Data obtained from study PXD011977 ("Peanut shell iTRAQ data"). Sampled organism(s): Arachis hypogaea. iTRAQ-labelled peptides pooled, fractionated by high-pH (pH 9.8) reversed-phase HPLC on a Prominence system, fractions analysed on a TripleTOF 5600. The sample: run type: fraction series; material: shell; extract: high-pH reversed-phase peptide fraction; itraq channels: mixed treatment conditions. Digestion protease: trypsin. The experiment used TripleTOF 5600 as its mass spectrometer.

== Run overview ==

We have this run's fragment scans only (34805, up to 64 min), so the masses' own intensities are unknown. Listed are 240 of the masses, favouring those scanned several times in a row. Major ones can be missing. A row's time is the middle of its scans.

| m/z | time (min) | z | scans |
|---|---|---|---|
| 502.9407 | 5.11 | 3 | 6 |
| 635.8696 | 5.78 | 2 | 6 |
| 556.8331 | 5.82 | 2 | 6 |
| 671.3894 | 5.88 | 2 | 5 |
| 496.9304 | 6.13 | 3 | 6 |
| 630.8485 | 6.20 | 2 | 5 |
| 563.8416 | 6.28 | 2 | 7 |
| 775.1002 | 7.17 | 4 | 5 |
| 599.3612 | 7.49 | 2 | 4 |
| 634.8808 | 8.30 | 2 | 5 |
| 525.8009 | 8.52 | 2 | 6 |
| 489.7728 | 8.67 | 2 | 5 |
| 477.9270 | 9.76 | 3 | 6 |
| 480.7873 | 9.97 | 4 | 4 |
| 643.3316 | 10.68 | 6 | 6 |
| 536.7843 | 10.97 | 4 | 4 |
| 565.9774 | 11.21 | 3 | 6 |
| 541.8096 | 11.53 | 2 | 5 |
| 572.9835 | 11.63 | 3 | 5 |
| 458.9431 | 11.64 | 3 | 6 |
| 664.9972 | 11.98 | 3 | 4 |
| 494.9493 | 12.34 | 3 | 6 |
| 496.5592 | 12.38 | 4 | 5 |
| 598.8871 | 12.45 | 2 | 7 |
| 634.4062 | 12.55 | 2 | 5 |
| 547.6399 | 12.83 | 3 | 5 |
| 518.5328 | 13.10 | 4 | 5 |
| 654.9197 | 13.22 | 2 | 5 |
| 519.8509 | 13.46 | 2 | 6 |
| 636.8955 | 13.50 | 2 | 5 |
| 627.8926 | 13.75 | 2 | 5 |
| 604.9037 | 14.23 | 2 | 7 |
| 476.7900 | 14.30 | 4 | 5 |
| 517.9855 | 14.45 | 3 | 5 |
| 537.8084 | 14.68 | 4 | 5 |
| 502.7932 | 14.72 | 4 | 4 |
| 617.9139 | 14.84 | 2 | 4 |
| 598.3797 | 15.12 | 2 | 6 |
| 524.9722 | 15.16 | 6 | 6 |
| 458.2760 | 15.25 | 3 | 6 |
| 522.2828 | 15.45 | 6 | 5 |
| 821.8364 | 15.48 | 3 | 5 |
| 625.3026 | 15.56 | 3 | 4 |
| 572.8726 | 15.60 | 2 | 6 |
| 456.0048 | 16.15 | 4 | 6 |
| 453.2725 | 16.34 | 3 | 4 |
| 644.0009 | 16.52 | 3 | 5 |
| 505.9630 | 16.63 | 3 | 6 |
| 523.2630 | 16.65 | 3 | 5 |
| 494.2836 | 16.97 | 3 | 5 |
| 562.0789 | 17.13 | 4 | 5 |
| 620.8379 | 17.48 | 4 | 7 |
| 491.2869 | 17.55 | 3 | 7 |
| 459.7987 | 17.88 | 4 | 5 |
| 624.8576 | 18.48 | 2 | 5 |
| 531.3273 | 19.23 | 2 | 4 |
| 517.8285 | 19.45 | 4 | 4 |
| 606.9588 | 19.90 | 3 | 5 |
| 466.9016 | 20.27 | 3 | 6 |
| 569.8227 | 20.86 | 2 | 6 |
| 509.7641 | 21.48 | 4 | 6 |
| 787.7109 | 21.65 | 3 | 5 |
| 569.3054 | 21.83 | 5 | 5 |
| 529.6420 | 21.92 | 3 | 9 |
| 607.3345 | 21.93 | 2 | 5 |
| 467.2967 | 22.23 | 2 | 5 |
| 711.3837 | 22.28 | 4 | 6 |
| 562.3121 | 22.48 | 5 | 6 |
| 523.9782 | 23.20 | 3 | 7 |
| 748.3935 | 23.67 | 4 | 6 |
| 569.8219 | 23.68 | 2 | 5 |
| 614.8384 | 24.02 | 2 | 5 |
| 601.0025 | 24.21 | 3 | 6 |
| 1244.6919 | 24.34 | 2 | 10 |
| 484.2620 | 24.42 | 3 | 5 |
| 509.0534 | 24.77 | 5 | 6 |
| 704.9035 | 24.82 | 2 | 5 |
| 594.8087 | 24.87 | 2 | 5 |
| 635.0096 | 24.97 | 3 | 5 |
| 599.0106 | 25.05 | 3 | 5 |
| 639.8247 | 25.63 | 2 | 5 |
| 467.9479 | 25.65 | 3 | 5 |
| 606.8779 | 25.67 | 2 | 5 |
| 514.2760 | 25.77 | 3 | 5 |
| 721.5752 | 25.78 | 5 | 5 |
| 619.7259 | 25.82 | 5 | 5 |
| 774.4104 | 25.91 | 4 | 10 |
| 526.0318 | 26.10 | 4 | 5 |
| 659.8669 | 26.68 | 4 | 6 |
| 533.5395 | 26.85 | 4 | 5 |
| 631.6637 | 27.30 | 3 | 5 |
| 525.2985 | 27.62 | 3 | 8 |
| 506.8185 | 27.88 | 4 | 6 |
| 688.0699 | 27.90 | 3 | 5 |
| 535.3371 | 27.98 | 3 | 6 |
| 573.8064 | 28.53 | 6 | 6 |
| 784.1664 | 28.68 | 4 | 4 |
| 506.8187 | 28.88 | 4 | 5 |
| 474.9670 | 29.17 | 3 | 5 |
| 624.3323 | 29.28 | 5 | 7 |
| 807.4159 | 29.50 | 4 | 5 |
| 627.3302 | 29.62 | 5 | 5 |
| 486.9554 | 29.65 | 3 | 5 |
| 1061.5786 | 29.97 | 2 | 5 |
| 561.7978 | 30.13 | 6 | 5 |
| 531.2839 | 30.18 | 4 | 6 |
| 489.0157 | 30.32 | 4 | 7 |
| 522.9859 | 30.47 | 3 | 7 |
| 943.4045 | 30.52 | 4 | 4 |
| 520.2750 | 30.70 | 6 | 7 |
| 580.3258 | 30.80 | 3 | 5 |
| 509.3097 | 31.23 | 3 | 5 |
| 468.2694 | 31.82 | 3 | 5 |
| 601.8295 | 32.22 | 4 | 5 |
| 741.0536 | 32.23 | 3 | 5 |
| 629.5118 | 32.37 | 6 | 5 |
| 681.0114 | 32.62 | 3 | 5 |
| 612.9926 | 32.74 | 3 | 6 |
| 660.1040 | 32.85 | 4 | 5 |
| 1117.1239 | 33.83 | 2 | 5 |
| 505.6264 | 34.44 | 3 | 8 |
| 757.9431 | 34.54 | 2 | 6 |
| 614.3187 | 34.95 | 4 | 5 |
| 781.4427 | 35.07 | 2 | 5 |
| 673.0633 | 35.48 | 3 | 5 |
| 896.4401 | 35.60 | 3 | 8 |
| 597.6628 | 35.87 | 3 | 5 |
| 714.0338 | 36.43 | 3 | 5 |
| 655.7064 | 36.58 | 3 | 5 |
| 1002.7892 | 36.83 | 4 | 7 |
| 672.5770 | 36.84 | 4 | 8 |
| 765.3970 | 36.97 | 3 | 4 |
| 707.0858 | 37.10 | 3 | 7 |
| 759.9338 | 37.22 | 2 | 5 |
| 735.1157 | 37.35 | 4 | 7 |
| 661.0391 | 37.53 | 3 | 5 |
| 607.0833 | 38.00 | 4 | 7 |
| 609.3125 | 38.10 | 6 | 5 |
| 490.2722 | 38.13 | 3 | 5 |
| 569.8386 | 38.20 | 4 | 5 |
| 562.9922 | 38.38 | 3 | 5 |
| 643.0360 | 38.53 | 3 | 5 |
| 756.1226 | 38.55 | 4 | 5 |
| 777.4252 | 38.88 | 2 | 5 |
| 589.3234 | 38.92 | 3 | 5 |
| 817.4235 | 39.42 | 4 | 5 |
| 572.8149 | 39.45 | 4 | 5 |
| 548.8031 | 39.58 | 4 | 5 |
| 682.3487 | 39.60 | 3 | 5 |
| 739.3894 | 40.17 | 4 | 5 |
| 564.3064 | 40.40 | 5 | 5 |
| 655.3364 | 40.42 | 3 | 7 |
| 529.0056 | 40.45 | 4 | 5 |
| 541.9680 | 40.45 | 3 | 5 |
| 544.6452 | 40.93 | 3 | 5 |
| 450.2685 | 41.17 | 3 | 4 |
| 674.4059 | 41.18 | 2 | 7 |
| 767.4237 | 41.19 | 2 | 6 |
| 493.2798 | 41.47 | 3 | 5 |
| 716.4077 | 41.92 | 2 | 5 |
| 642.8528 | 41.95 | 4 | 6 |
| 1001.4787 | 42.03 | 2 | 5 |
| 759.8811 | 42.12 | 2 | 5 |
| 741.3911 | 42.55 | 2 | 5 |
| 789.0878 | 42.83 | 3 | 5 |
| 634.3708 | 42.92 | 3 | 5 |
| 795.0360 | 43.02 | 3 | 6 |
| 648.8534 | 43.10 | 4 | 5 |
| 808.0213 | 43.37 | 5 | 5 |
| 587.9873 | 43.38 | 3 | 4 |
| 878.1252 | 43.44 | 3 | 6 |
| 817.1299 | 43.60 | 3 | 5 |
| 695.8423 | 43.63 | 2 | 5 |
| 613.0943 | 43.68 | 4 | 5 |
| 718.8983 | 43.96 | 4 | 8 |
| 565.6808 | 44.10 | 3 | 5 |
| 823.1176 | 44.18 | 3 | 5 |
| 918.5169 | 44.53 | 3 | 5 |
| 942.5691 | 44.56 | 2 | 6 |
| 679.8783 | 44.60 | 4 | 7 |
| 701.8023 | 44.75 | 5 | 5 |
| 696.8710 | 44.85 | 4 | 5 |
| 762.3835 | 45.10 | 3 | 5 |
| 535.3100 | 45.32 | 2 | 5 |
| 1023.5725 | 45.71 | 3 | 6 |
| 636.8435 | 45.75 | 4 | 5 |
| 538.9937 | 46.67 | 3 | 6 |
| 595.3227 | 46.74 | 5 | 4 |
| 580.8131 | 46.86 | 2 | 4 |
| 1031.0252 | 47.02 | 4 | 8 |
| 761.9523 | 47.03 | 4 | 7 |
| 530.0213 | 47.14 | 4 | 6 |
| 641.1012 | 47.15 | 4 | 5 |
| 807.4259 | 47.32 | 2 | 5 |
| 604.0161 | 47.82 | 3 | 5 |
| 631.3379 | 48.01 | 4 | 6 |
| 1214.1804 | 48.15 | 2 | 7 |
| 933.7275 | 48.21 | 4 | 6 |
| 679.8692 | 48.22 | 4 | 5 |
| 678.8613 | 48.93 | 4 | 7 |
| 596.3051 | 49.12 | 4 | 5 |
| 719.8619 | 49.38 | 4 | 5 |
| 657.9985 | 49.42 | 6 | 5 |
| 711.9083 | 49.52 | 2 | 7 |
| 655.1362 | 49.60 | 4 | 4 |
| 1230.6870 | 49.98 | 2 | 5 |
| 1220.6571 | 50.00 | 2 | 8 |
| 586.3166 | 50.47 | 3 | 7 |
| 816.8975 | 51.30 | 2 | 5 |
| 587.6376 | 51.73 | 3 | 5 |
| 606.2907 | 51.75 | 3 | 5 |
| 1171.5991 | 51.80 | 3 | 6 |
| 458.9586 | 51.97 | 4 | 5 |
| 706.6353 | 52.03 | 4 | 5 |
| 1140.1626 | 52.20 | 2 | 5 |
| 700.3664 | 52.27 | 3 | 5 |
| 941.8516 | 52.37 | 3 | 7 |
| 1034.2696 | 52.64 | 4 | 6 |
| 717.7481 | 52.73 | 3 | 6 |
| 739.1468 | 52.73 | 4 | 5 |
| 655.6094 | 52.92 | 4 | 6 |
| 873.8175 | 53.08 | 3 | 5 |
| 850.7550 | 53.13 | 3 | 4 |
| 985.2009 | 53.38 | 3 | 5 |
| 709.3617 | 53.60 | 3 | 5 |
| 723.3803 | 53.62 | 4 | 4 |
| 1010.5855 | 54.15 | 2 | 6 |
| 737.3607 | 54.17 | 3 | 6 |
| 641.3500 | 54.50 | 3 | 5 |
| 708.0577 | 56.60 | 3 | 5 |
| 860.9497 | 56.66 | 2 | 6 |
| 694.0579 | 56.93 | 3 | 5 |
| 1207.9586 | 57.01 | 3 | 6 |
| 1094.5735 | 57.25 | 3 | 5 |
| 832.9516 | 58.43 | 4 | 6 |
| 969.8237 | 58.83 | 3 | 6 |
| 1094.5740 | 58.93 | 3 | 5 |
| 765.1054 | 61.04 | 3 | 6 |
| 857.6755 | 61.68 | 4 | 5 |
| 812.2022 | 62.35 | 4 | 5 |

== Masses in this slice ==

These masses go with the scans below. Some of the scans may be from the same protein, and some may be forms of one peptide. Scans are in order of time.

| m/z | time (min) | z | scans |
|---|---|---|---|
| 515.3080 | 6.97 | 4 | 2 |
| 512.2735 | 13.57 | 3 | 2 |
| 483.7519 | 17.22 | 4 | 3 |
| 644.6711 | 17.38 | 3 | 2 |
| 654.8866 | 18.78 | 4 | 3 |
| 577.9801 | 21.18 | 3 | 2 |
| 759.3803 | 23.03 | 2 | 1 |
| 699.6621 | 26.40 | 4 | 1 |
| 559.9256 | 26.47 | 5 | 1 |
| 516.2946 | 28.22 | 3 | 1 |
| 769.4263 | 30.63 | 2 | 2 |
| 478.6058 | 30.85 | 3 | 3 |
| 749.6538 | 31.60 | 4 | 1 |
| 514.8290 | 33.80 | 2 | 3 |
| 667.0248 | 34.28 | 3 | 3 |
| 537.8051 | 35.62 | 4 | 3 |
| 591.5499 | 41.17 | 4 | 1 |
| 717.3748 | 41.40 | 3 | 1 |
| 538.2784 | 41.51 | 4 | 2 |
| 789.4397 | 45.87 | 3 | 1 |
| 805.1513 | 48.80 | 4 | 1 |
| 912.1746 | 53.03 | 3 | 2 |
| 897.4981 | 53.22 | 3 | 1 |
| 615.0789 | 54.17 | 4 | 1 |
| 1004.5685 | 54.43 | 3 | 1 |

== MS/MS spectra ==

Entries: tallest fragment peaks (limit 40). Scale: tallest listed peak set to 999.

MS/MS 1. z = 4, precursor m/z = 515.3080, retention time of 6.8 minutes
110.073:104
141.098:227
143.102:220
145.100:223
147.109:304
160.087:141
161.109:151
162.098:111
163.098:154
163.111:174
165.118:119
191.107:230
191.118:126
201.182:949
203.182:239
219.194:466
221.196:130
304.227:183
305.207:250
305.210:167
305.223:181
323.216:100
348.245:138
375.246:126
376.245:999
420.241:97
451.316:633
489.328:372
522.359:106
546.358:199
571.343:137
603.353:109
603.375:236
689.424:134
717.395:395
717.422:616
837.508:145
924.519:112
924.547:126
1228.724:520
Hits:
  [iTRAQ8plex]-ALGGNISGSNK[iTRAQ8plex]K[iTRAQ8plex] [0.99]
Fragment assignments: y1 (451.316) | y6 (1228.724) | b1 (376.245) | b2 (489.328) | b3 (546.358) | b4 (603.375) | b5 (717.422) | a5 (689.424) | whole tag (305.210)

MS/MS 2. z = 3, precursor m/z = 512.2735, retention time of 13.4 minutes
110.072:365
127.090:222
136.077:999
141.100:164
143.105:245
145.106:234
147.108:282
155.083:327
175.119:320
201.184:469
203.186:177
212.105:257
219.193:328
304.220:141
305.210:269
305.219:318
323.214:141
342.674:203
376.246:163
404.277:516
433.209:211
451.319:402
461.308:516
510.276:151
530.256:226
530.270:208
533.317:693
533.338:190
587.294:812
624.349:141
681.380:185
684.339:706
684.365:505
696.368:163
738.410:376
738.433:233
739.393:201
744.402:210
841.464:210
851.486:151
Hits:
  [iTRAQ8plex]-VGYGGIPGPSGNR [0.99]
Fragment assignments: y1 (175.119) | y4 (433.209) | y5 (530.270) | y6 (587.294) | y7 (684.339) | y7(2+) (342.674) | b1 (404.277) | b2 (461.308) | b4 (681.380) | b5 (738.410) | b6 (851.486) | int. PG (155.083) | Y immonium (136.077) | whole tag (305.210)

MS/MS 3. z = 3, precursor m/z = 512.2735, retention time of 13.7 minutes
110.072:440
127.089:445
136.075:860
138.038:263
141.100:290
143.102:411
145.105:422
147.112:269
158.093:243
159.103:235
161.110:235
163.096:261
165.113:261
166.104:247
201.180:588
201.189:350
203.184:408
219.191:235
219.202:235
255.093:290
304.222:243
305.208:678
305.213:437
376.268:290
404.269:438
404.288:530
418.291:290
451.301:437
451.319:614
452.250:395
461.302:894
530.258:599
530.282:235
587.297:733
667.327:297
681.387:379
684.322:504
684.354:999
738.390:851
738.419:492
Same precursor as scan 2 and at about the same time. Shared peaks include that scan's b2, b4, b5, y5, y6 and y7.
Hits:
  [iTRAQ8plex]-VGYGGIPGPSGNR [0.99]
Fragment assignments: y5 (530.258) | y6 (587.297) | y7 (684.354) | b1 (404.288) | b2 (461.302) | b4 (681.387) | b5 (738.419) | y1-17 (158.093) | y7-17 (667.327) | Y immonium (136.075)

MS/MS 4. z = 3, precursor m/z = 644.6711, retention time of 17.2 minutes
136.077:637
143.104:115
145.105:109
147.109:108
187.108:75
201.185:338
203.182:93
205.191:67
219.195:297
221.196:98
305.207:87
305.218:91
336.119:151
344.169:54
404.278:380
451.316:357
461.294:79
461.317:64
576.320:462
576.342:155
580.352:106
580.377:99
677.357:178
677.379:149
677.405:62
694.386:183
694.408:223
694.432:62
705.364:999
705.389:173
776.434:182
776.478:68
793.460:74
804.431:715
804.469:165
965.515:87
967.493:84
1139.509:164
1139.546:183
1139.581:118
Hits:
  [iTRAQ8plex]-VGDEVYGDVNEK[iTRAQ8plex] [0.99]
Fragment assignments: y1 (451.316) | y2 (580.352) | y3 (694.408) | y4 (793.460) | y6 (965.515) | b1 (404.278) | b2 (461.294) | b3 (576.320) | b4 (705.364) | b5 (804.431) | b6 (967.493) | b8 (1139.546) | y3-17 (677.379) | y4-17 (776.434) | Y immonium (136.077) | whole tag (305.207)

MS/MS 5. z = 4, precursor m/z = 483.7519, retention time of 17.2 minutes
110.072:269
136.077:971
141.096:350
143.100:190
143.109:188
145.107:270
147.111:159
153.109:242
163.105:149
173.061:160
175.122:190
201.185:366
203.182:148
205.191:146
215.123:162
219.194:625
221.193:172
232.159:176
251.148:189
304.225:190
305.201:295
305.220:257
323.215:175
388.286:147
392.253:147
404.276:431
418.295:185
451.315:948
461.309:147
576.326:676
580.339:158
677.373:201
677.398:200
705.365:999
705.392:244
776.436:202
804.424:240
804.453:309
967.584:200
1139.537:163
The same neutral mass as scan 4, in a different charge state and at about the same time. Shared peaks include that scan's b1, b3, b4, b8 and y1.
Hits:
  [iTRAQ8plex]-VGDEVYGDVNEK[iTRAQ8plex] [0.99]
Fragment assignments: y1 (451.315) | b1 (404.276) | b2 (461.309) | b3 (576.326) | b4 (705.365) | b5 (804.453) | b8 (1139.537) | y3-17 (677.373) | y4-17 (776.436) | Y immonium (136.077)

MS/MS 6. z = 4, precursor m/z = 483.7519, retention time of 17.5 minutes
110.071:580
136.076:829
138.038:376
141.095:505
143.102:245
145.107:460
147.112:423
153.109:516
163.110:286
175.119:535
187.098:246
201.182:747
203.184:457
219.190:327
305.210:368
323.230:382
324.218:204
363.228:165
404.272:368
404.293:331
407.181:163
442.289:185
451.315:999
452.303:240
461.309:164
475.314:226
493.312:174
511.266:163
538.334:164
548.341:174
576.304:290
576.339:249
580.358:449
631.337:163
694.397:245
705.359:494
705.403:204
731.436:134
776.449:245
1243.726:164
The same precursor as scan 5 and at about the same time. Shared peaks include scan 5's b1, b2, b3, b4 and y1.
Hits:
  [iTRAQ8plex]-VGDEVYGDVNEK[iTRAQ8plex] [0.99]
Fragment assignments: y1 (451.315) | y2 (580.358) | y3 (694.397) | b1 (404.272) | b2 (461.309) | b3 (576.339) | b4 (705.359) | y4-17 (776.449) | a3 (548.341) | Y immonium (136.076) | whole tag (305.210)

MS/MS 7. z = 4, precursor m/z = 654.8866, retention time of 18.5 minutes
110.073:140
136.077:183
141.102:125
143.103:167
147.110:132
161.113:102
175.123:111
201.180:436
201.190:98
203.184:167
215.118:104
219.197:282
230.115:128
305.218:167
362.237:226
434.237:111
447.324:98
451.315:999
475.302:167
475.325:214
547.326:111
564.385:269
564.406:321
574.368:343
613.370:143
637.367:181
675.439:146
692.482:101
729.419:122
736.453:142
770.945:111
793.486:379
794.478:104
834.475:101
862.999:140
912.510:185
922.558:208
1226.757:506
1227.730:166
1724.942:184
Hits:
  [iTRAQ8plex]-GIVYGK[iTRAQ8plex]PTN[Deamidated]QGVTQLK[iTRAQ8plex] [0.70]
  [iTRAQ8plex]-GIVYGK[iTRAQ8plex]PTNQ[Deamidated]GVTQLK[iTRAQ8plex] [0.20]
Fragment assignments (top candidate): y1 (451.315) | y2 (564.406) | y6(2+) (475.302) | b1 (362.237) | b2 (475.325) | b5 (794.478) | b6 (1226.757) | b10(2+) (834.475) | b11(2+) (862.999) | b12(2+) (912.510) | y3-17 (675.439) | a2 (447.324) | int. TQ (230.115) | Y immonium (136.077)

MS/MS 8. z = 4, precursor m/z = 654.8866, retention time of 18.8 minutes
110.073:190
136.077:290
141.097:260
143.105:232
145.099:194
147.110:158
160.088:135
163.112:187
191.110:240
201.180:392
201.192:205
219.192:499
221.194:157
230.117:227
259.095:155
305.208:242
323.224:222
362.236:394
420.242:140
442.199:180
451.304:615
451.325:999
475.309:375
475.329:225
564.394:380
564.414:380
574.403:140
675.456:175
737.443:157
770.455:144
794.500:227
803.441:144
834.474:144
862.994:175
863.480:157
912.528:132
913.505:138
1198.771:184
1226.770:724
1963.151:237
Hits:
  [iTRAQ8plex]-GIVYGK[iTRAQ8plex]PTN[Deamidated]QGVTQLK[iTRAQ8plex] [0.90]
Fragment assignments: y1 (451.325) | y2 (564.394) | b1 (362.236) | b2 (475.309) | b4 (737.443) | b6 (1226.770) | b9(2+) (770.455) | b10(2+) (834.474) | b11(2+) (862.994) | b12(2+) (912.528) | a6 (1198.771) | Y immonium (136.077)

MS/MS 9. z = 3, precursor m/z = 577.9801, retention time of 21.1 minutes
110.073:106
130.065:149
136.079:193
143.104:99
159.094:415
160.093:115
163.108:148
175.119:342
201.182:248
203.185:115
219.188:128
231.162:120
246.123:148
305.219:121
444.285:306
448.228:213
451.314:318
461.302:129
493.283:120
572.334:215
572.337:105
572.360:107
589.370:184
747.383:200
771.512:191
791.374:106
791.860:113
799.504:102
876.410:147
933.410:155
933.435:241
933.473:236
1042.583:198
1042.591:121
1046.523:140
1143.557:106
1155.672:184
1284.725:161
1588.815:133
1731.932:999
Hits:
  [iTRAQ8plex]-RQPLGEGLESWR [0.99]
Fragment assignments: y1 (175.119) | y3 (448.228) | y6 (747.383) | y7 (876.410) | y8 (933.435) | y9 (1046.523) | y10 (1143.557) | b1 (461.302) | b1(2+) (231.162) | b2 (589.370) | b4 (799.504) | b6(2+) (493.283) | b7 (1042.591) | b8 (1155.672) | b9 (1284.725) | b2-17 (572.337) | a4 (771.512) | precursor (1731.932) | W immonium (159.094)

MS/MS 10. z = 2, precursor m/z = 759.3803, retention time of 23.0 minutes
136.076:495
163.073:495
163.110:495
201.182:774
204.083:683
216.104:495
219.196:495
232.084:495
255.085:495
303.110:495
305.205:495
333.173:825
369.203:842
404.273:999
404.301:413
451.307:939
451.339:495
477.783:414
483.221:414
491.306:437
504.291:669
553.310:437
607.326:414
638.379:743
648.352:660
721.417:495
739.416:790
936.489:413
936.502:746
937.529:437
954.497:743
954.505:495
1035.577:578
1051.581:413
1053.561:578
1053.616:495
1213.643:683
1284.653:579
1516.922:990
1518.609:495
Hits:
  [iTRAQ8plex]-VSFTNTVC[Carbamidomethyl]AASG [0.99]
Fragment assignments: y2 (163.073) | b1 (404.273) | b2 (491.306) | b3 (638.379) | b4 (739.416) | b6 (954.505) | b7 (1053.561) | b8 (1213.643) | b9 (1284.653) | b4-18 (721.417) | b6-18 (936.502) | b7-18 (1035.577) | int. C[Carbamidomethyl]AA (303.110)

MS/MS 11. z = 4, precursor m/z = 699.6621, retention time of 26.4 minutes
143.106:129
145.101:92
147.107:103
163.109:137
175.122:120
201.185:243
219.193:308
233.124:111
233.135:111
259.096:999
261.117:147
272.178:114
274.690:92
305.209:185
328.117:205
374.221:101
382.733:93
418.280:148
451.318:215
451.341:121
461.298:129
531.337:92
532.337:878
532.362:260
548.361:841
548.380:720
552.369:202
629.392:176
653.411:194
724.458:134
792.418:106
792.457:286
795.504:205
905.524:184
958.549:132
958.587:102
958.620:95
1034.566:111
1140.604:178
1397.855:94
Hits:
  [iTRAQ8plex]-LNPYLESGQVK[iTRAQ8plex]PVVDPK[iTRAQ8plex] [0.99]
Fragment assignments: y1 (451.318) | y2(2+) (274.690) | y6 (958.587) | b2 (532.337) | b3 (629.392) | b4 (792.457) | y2-17 (531.337)

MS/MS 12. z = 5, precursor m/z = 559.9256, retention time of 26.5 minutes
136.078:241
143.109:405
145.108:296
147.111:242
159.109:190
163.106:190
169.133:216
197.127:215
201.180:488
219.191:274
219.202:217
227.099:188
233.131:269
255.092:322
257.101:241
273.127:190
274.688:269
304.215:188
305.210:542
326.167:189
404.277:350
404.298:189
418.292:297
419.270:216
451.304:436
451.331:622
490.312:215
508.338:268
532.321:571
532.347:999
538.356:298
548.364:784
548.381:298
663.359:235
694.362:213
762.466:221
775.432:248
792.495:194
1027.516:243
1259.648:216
Hits:
  [iTRAQ8plex]-LNPYLESGQVK[iTRAQ8plex]PVVDPK[iTRAQ8plex] [0.90]
Fragment assignments: y2 (548.364) | y2(2+) (274.688) | y4 (762.466) | b1 (418.292) | b2 (532.347) | b4-17 (775.432) | Y immonium (136.078) | whole tag (305.210)

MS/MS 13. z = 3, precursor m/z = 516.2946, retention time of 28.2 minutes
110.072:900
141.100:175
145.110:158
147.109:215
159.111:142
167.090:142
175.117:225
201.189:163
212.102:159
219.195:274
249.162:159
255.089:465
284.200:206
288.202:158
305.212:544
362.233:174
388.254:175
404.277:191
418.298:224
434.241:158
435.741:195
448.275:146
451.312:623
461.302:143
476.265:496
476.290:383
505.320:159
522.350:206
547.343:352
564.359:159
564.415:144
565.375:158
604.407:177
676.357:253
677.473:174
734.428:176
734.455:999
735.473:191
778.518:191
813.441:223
Hits:
  [iTRAQ8plex]-LEEHGLLYIR [0.99]
Fragment assignments: y1 (175.117) | y2 (288.202) | y4 (564.359) | y6 (734.455) | b1 (418.298) | b2 (547.343) | b4 (813.441) | b5(2+) (435.741) | y3-17 (434.241) | H immonium (110.072) | whole tag (305.212)

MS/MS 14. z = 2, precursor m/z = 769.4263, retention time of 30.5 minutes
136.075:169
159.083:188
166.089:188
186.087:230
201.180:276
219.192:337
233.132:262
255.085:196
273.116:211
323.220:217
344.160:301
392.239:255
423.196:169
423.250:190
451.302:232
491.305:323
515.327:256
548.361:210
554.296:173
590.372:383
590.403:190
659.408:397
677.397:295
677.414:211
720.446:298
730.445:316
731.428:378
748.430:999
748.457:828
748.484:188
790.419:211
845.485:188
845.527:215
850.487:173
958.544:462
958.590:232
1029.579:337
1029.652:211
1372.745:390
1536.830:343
Hits:
  [iTRAQ8plex]-SVVSAPIASGQAF [0.99]
Fragment assignments: y1 (166.089) | y8 (790.419) | b1 (392.239) | b2 (491.305) | b3 (590.372) | b4 (677.414) | b5 (748.457) | b7 (958.590) | b4-18 (659.408) | b5-18 (730.445) | int. ASGQ (344.160) | int. PIASGQ (554.296)

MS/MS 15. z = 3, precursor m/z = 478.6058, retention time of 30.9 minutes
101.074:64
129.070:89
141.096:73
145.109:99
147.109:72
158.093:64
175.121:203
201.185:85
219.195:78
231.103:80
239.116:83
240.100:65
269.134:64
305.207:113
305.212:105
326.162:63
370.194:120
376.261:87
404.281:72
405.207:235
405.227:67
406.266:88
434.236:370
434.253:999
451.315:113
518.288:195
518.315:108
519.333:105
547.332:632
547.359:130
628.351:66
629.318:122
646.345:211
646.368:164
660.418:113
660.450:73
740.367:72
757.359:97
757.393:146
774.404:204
Hits:
  [iTRAQ8plex]-ELLQQITER [0.99]
Fragment assignments: y1 (175.121) | y3 (405.207) | y4 (518.288) | y5 (646.345) | y6 (774.404) | b1 (434.253) | b2 (547.332) | b3 (660.418) | y1-17 (158.093) | y5-17 (629.318) | a2 (519.333) | whole tag (305.212)

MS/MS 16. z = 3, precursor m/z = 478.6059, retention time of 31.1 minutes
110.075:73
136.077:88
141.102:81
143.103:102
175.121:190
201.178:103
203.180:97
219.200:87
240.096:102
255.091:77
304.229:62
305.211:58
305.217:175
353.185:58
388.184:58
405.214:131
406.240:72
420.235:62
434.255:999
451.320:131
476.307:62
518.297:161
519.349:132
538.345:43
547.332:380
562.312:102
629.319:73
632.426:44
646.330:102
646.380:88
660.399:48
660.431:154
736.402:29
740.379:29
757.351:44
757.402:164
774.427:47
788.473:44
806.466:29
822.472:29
The same precursor as scan 15 and at about the same time. The peaks in common include that scan's b1, b2, b3, y1, y3 and y4.
Hits:
  [iTRAQ8plex]-ELLQQITER [0.99]
Fragment assignments: y1 (175.121) | y3 (405.214) | y4 (518.297) | y6 (774.427) | b1 (434.255) | b2 (547.332) | b3 (660.431) | b4 (788.473) | y3-17 (388.184) | y5-17 (629.319) | y6-17 (757.402) | a2 (519.349) | a3 (632.426) | whole tag (305.217)

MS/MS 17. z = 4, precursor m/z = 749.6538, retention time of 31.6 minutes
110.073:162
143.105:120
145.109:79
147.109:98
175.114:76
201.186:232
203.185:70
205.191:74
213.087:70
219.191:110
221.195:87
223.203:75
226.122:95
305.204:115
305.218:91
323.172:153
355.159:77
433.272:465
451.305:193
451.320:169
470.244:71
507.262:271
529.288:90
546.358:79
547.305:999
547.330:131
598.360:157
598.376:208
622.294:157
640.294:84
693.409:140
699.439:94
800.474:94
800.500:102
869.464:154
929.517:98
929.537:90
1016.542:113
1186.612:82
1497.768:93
Hits:
  [iTRAQ8plex]-NPQRMPRIM[Oxidation]VIC[Carbamidomethyl]LFQASTLFPR [0.30]
  [iTRAQ8plex]-NPQRM[Oxidation]PRIMVIC[Carbamidomethyl]LFQASTLFPR [0.30]
  [iTRAQ8plex]-QC[Carbamidomethyl]SEIQDLLVRNATLAEDLAK[iTRAQ8plex] [0.10]
Fragment assignments (top candidate): b4 (800.474)

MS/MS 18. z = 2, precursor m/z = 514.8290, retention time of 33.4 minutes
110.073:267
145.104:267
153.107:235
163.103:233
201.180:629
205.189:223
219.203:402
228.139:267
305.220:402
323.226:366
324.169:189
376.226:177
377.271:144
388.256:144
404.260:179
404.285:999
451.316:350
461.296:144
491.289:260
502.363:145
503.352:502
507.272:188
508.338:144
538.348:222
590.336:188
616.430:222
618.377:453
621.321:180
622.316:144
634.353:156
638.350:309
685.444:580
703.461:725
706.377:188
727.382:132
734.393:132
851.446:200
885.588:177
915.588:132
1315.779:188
Hits: no peptide assigned

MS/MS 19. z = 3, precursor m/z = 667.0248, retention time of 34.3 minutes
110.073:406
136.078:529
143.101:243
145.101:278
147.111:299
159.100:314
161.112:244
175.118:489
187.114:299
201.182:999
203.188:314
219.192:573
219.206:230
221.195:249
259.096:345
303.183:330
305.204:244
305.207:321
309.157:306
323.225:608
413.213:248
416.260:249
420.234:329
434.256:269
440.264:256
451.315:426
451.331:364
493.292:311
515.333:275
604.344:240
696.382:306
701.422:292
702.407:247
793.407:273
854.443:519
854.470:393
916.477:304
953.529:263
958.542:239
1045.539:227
Hits:
  [iTRAQ8plex]-TSFVDVSQESVVLGAR isolated at M+1 [0.98]
Fragment assignments: y1 (175.118) | y3 (303.183) | y4 (416.260) | y5 (515.333) | y7 (701.422) | y9 (958.542) | b2 (493.292) | b5 (854.443) | b6 (953.529)

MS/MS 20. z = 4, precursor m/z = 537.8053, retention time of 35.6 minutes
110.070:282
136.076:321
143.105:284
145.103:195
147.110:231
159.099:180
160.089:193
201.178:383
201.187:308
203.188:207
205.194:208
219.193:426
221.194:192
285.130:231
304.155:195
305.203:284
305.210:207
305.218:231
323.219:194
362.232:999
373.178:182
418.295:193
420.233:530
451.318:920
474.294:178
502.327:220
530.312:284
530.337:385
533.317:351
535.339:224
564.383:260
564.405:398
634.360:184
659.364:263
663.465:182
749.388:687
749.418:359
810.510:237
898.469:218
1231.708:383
Hits:
  [iTRAQ8plex]-GPAEASVDAVHFVLK[iTRAQ8plex] [0.90]
Fragment assignments: y1 (451.318) | y2 (564.405) | y3 (663.465) | y5(2+) (474.294) | b1 (362.232) | b4 (659.364) | a3 (502.327) | precursor-18(4+) (533.317) | H immonium (110.070) | whole tag (305.210)

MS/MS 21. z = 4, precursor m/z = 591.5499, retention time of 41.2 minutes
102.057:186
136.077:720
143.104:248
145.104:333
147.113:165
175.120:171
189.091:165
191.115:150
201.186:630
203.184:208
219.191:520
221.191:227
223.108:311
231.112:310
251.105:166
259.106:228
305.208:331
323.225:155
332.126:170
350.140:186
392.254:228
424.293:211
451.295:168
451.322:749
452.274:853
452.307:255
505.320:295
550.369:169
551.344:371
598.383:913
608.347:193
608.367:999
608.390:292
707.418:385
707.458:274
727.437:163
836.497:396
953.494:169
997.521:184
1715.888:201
Hits:
  [iTRAQ8plex]-FVGVEFDSYSNSEFK[iTRAQ8plex] [0.99]
Fragment assignments: y1 (451.322) | y2 (598.383) | y3 (727.437) | b1 (452.274) | b2 (551.344) | b3 (608.367) | b5 (836.497) | y6-18 (997.521) | a1 (424.293) | Y immonium (136.077)

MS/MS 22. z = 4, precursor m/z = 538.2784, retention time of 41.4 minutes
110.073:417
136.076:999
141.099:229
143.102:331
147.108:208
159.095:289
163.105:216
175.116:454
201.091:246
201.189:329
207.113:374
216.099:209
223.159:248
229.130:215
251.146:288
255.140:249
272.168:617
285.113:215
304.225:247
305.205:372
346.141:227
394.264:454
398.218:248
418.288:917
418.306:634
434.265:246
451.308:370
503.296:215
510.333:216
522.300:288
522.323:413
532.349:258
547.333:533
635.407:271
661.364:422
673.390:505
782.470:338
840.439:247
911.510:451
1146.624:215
Hits:
  [iTRAQ8plex]-LEGGSQEYAEFLHLPR [0.90]
Fragment assignments: y1 (175.116) | y2 (272.168) | y4 (522.323) | y5 (635.407) | y6 (782.470) | y7 (911.510) | b2 (547.333) | int. FLH (398.218) | H immonium (110.073) | Y immonium (136.076)

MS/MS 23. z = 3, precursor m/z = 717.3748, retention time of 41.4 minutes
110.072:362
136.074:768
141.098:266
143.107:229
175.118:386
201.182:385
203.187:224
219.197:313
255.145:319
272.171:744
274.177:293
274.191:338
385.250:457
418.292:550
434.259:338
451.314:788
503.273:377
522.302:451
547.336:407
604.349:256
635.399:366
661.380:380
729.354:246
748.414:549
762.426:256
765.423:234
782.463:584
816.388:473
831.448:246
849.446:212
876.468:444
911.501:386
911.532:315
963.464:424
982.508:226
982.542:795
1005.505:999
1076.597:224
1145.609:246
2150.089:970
Same neutral mass as scan 22, at another charge and at about the same time. Shared peaks include that scan's b2, y1, y2, y5, y6 and y7.
Hits:
  [iTRAQ8plex]-LEGGSQEYAEFLHLPR [0.99]
Fragment assignments: y1 (175.118) | y2 (272.171) | y3 (385.250) | y4 (522.302) | y5 (635.399) | y6 (782.463) | y7 (911.501) | y8 (982.542) | y9 (1145.609) | b1 (418.292) | b2 (547.336) | b3 (604.349) | b4 (661.380) | b5 (748.414) | b6 (876.468) | b7 (1005.505) | y2-17 (255.145) | y6-17 (765.423) | H immonium (110.072) | Y immonium (136.074)

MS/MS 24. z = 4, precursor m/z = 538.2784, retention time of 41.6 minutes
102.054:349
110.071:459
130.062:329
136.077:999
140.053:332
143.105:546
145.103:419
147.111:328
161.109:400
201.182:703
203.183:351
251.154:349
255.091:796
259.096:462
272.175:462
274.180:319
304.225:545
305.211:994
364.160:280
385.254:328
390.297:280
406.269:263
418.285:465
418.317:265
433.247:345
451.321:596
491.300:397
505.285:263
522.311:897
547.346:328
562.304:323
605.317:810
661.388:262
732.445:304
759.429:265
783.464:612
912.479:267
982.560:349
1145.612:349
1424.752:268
The same precursor as scan 22 and at about the same time. Recurring here: scan 22's b2, y2 and y4.
Hits:
  [iTRAQ8plex]-LEGGSQEYAEFLHLPR [0.90]
Fragment assignments: y2 (272.175) | y3 (385.254) | y4 (522.311) | y8 (982.560) | y9 (1145.612) | b2 (547.346) | b4 (661.388) | y4-17 (505.285) | a1 (390.297) | E immonium (102.054) | H immonium (110.071) | Y immonium (136.077)

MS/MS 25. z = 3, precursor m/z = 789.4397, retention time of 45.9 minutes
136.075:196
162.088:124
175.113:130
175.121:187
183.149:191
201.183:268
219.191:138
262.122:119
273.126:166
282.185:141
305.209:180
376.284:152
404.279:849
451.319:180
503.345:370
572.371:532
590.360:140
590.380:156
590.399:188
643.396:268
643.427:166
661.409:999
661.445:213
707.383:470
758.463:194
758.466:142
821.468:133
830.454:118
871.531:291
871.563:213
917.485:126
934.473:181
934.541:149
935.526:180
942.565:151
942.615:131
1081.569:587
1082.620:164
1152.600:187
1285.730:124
Hits:
  [iTRAQ8plex]-VVSAPIASGQAFNIGNYVVR [0.99]
Fragment assignments: y1 (175.121) | y6 (707.383) | y9 (1081.569) | y10 (1152.600) | b1 (404.279) | b2 (503.345) | b3 (590.380) | b4 (661.409) | b5 (758.466) | b6 (871.563) | b11 (1285.730) | y8-17 (917.485) | b3-18 (572.371) | b4-18 (643.396) | a1 (376.284) | Y immonium (136.075) | whole tag (305.209)

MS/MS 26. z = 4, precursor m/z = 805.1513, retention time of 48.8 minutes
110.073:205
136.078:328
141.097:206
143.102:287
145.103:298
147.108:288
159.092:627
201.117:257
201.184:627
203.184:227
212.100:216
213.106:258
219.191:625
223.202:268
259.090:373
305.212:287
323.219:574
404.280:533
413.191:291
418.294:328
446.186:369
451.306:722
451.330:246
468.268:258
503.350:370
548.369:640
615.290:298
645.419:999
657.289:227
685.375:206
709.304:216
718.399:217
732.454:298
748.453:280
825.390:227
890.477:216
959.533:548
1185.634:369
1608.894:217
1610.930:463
Hits:
  [iTRAQ8plex]-VVSTGPNPEWDESFSWSFESPPK[iTRAQ8plex] [0.90]
Fragment assignments: y2 (548.369) | y3 (645.419) | y3(2+) (323.219) | y4 (732.454) | b1 (404.280) | b2 (503.350) | b5 (748.453) | b7 (959.533) | b9 (1185.634) | W immonium (159.092) | whole tag (305.212)

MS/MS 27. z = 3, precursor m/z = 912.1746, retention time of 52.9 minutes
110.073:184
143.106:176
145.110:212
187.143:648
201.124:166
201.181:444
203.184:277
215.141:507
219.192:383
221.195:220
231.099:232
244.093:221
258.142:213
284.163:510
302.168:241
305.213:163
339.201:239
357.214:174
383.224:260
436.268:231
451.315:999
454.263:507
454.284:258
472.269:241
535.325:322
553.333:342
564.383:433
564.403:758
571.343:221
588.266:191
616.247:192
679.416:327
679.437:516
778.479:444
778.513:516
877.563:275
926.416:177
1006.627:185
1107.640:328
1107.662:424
Hits:
  TLSVAVINESGDINTITEVVDLK[iTRAQ8plex] [0.99]
Fragment assignments: y1 (451.315) | y2 (564.403) | y3 (679.437) | y4 (778.513) | y5 (877.563) | y6 (1006.627) | y7 (1107.662) | b2 (215.141) | b3 (302.168) | b5 (472.269) | b6 (571.343) | b3-18 (284.163) | b4-18 (383.224) | b5-18 (454.263) | b6-18 (553.333) | a2 (187.143) | int. LS (201.124) | int. TE (231.099) | int. NE (244.093) | int. SVAV (357.214) | whole tag (305.213)

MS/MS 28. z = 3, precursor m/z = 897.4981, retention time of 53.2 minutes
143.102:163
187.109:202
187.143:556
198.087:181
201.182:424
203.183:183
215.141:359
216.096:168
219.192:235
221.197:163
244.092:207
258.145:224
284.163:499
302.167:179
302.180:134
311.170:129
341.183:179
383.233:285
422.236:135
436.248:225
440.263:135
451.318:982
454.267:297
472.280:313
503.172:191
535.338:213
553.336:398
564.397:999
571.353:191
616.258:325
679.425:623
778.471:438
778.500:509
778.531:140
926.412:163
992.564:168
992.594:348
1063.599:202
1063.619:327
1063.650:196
Hits:
  TLSVAVINESGDINTIADVVDLK[iTRAQ8plex] [0.90]
Fragment assignments: y1 (451.318) | y2 (564.397) | y3 (679.425) | y4 (778.500) | y6 (992.594) | y7 (1063.619) | b2 (215.141) | b3 (302.167) | b5 (472.280) | b6 (571.353) | b3-18 (284.163) | b4-18 (383.233) | b5-18 (454.267) | b6-18 (553.336) | a2 (187.143) | int. SV (187.109) | int. NT-18 (198.087) | int. NT (216.096) | int. NE (244.092) | int. SVA (258.145)

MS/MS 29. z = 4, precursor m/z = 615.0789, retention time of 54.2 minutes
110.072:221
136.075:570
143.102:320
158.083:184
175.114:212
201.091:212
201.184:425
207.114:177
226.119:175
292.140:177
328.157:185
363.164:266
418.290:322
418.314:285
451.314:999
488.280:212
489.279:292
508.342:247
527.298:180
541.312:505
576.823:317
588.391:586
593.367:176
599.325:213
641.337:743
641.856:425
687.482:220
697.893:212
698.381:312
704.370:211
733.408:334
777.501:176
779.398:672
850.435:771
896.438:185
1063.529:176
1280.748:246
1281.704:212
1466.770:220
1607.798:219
Hits:
  [iTRAQ8plex]-RFPTFQAELAAAAYQALER [0.90]
Fragment assignments: y4 (488.280) | y6 (779.398) | y7 (850.435) | b6(2+) (541.312) | b7(2+) (576.823) | b8 (1281.704) | b8(2+) (641.337) | b9(2+) (697.893) | b10(2+) (733.408) | y5-17 (599.325) | int. AYQ (363.164) | Y immonium (136.075)

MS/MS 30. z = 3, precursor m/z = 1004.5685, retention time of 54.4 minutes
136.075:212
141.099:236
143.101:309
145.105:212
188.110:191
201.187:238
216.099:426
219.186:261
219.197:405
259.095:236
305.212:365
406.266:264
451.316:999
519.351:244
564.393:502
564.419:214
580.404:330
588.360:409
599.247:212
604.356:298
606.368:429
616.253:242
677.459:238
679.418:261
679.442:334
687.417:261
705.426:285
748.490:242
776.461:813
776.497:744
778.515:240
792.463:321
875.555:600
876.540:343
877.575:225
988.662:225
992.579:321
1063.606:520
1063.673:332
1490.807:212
Hits:
  [iTRAQ8plex]-TLSVAVTNEN[Deamidated]GDITTIAQVVDLK[iTRAQ8plex] isolated at M+1 [0.45]
  [iTRAQ8plex]-TLSVAVTNENGDITTIAQVVDLK[iTRAQ8plex] isolated at M+2 [0.35]
  [iTRAQ8plex]-TLSVAVTN[Deamidated]ENGDITTIAQVVDLK[iTRAQ8plex] isolated at M+1 [0.05]
Fragment assignments (top candidate): y1 (451.316) | y2 (564.393) | y3 (679.418) | y4 (778.515) | y5 (877.575) | b1 (406.266) | b2 (519.351) | b3 (606.368) | b5 (776.497) | b6 (875.555) | y10-18(2+) (687.417) | b3-18 (588.360) | a5 (748.490) | whole tag (305.212)

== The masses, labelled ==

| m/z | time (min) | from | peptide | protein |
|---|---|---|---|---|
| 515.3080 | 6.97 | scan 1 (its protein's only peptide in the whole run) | [iTRAQ8plex]-ALGGNISGSNK[iTRAQ8plex]K[iTRAQ8plex] | DJ-1/PfpI domain-containing protein (A0A445DQ50) (rests on one peptide) |
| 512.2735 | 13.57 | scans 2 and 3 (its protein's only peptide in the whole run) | [iTRAQ8plex]-VGYGGIPGPSGNR | Ras-related protein RABB1c (A0A445DJI2) (rests on one peptide) |
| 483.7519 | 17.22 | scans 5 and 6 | [iTRAQ8plex]-VGDEVYGDVNEK[iTRAQ8plex] | Enoyl reductase (ER) domain-containing protein (A0A444ZV87) |
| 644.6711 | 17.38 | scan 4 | [iTRAQ8plex]-VGDEVYGDVNEK[iTRAQ8plex] | Enoyl reductase (ER) domain-containing protein (A0A444ZV87) |
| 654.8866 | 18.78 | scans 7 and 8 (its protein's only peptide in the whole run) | [iTRAQ8plex]-GIVYGK[iTRAQ8plex]PTN[Deamidated]QGVTQLK[iTRAQ8plex] | Ribosomal protein L15 (A0A444Z8Q2) (rests on one peptide) |
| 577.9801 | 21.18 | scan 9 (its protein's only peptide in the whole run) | [iTRAQ8plex]-RQPLGEGLESWR | Protein argonaute (A0A445D151) (rests on one peptide) |
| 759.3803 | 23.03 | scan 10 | [iTRAQ8plex]-VSFTNTVC[Carbamidomethyl]AASG | Peptidase A1 domain-containing protein (A0A445ANX3) |
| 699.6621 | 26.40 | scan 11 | [iTRAQ8plex]-LNPYLESGQVK[iTRAQ8plex]PVVDPK[iTRAQ8plex] | Enoyl reductase (ER) domain-containing protein (A0A444ZV87) |
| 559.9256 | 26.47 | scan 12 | [iTRAQ8plex]-LNPYLESGQVK[iTRAQ8plex]PVVDPK[iTRAQ8plex] | Enoyl reductase (ER) domain-containing protein (A0A444ZV87) |
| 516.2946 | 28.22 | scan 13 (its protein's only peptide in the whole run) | [iTRAQ8plex]-LEEHGLLYIR | TauD/TfdA-like domain-containing protein (A0A444Y8W7) (rests on one peptide) |
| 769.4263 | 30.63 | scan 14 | [iTRAQ8plex]-SVVSAPIASGQAF | Peptidase A1 domain-containing protein (A0A445BTN3) |
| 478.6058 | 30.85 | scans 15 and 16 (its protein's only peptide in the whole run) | [iTRAQ8plex]-ELLQQITER | starch synthase (A0A444X849) (rests on one peptide) |
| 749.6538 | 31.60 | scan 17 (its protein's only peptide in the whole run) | [iTRAQ8plex]-NPQRMPRIM[Oxidation]VIC[Carbamidomethyl]LFQASTLFPR (only a guess) | Uncharacterized protein (A0A445D971), if the peptide is right (rests on one peptide) |
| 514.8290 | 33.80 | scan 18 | no label | - |
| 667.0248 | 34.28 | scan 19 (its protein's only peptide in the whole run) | [iTRAQ8plex]-TSFVDVSQESVVLGAR isolated at M+1 | ABC transporter domain-containing protein (A0A445AZ12) (rests on one peptide) |
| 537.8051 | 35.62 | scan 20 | [iTRAQ8plex]-GPAEASVDAVHFVLK[iTRAQ8plex] | Dynamin-related protein 1E (A0A445CUQ5) |
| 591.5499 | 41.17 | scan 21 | [iTRAQ8plex]-FVGVEFDSYSNSEFK[iTRAQ8plex] | Legume lectin domain-containing protein (A0A445BCW5) |
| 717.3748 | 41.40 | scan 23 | [iTRAQ8plex]-LEGGSQEYAEFLHLPR | Dynamin-related protein 1E (A0A445CUQ5) |
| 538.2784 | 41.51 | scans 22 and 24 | [iTRAQ8plex]-LEGGSQEYAEFLHLPR | Dynamin-related protein 1E (A0A445CUQ5) |
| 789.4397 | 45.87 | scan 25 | [iTRAQ8plex]-VVSAPIASGQAFNIGNYVVR | Peptidase A1 domain-containing protein (A0A445BTN3) |
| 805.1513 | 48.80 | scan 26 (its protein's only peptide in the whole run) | [iTRAQ8plex]-VVSTGPNPEWDESFSWSFESPPK[iTRAQ8plex] | C2 domain-containing protein (A0A444ZXD0) (rests on one peptide) |
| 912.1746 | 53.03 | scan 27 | TLSVAVINESGDINTITEVVDLK[iTRAQ8plex] | Legume lectin domain-containing protein (A0A445BCW5) |
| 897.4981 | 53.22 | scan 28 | TLSVAVINESGDINTIADVVDLK[iTRAQ8plex] | a variant or close relative of Legume lectin domain-containing protein (A0A445BCW5) |
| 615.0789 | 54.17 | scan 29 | [iTRAQ8plex]-RFPTFQAELAAAAYQALER | Dynamin-related protein 1E (A0A445CUQ5) |
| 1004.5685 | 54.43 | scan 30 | [iTRAQ8plex]-TLSVAVTNEN[Deamidated]GDITTIAQVVDLK[iTRAQ8plex] isolated at M+1 (uncertain) | Legume lectin domain-containing protein (A0A445BCW5) |

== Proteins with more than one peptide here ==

- Scans 4, 5, 6, 11 and 12: 2 peptides of Enoyl reductase (ER) domain-containing protein (Ahy_B03g062760, A0A444ZV87). These scans cover residues 159-170 and 339-355 of its 385 residues.
- Scans 14 and 25: 2 peptides of Peptidase A1 domain-containing protein (Ahy_A08g038528, A0A445BTN3). These scans cover residues 113-133 of its 469 residues.
- Scans 20, 22, 23, 24 and 29: 3 peptides of Dynamin-related protein 1E (Ahy_A06g029976, A0A445CUQ5). These scans cover residues 84-99, 425-439 and 454-472 of its 614 residues.
- Scans 21, 27, 28 and 30: 4 peptides of Legume lectin domain-containing protein (Ahy_A09g041435, A0A445BCW5) or of its close relatives.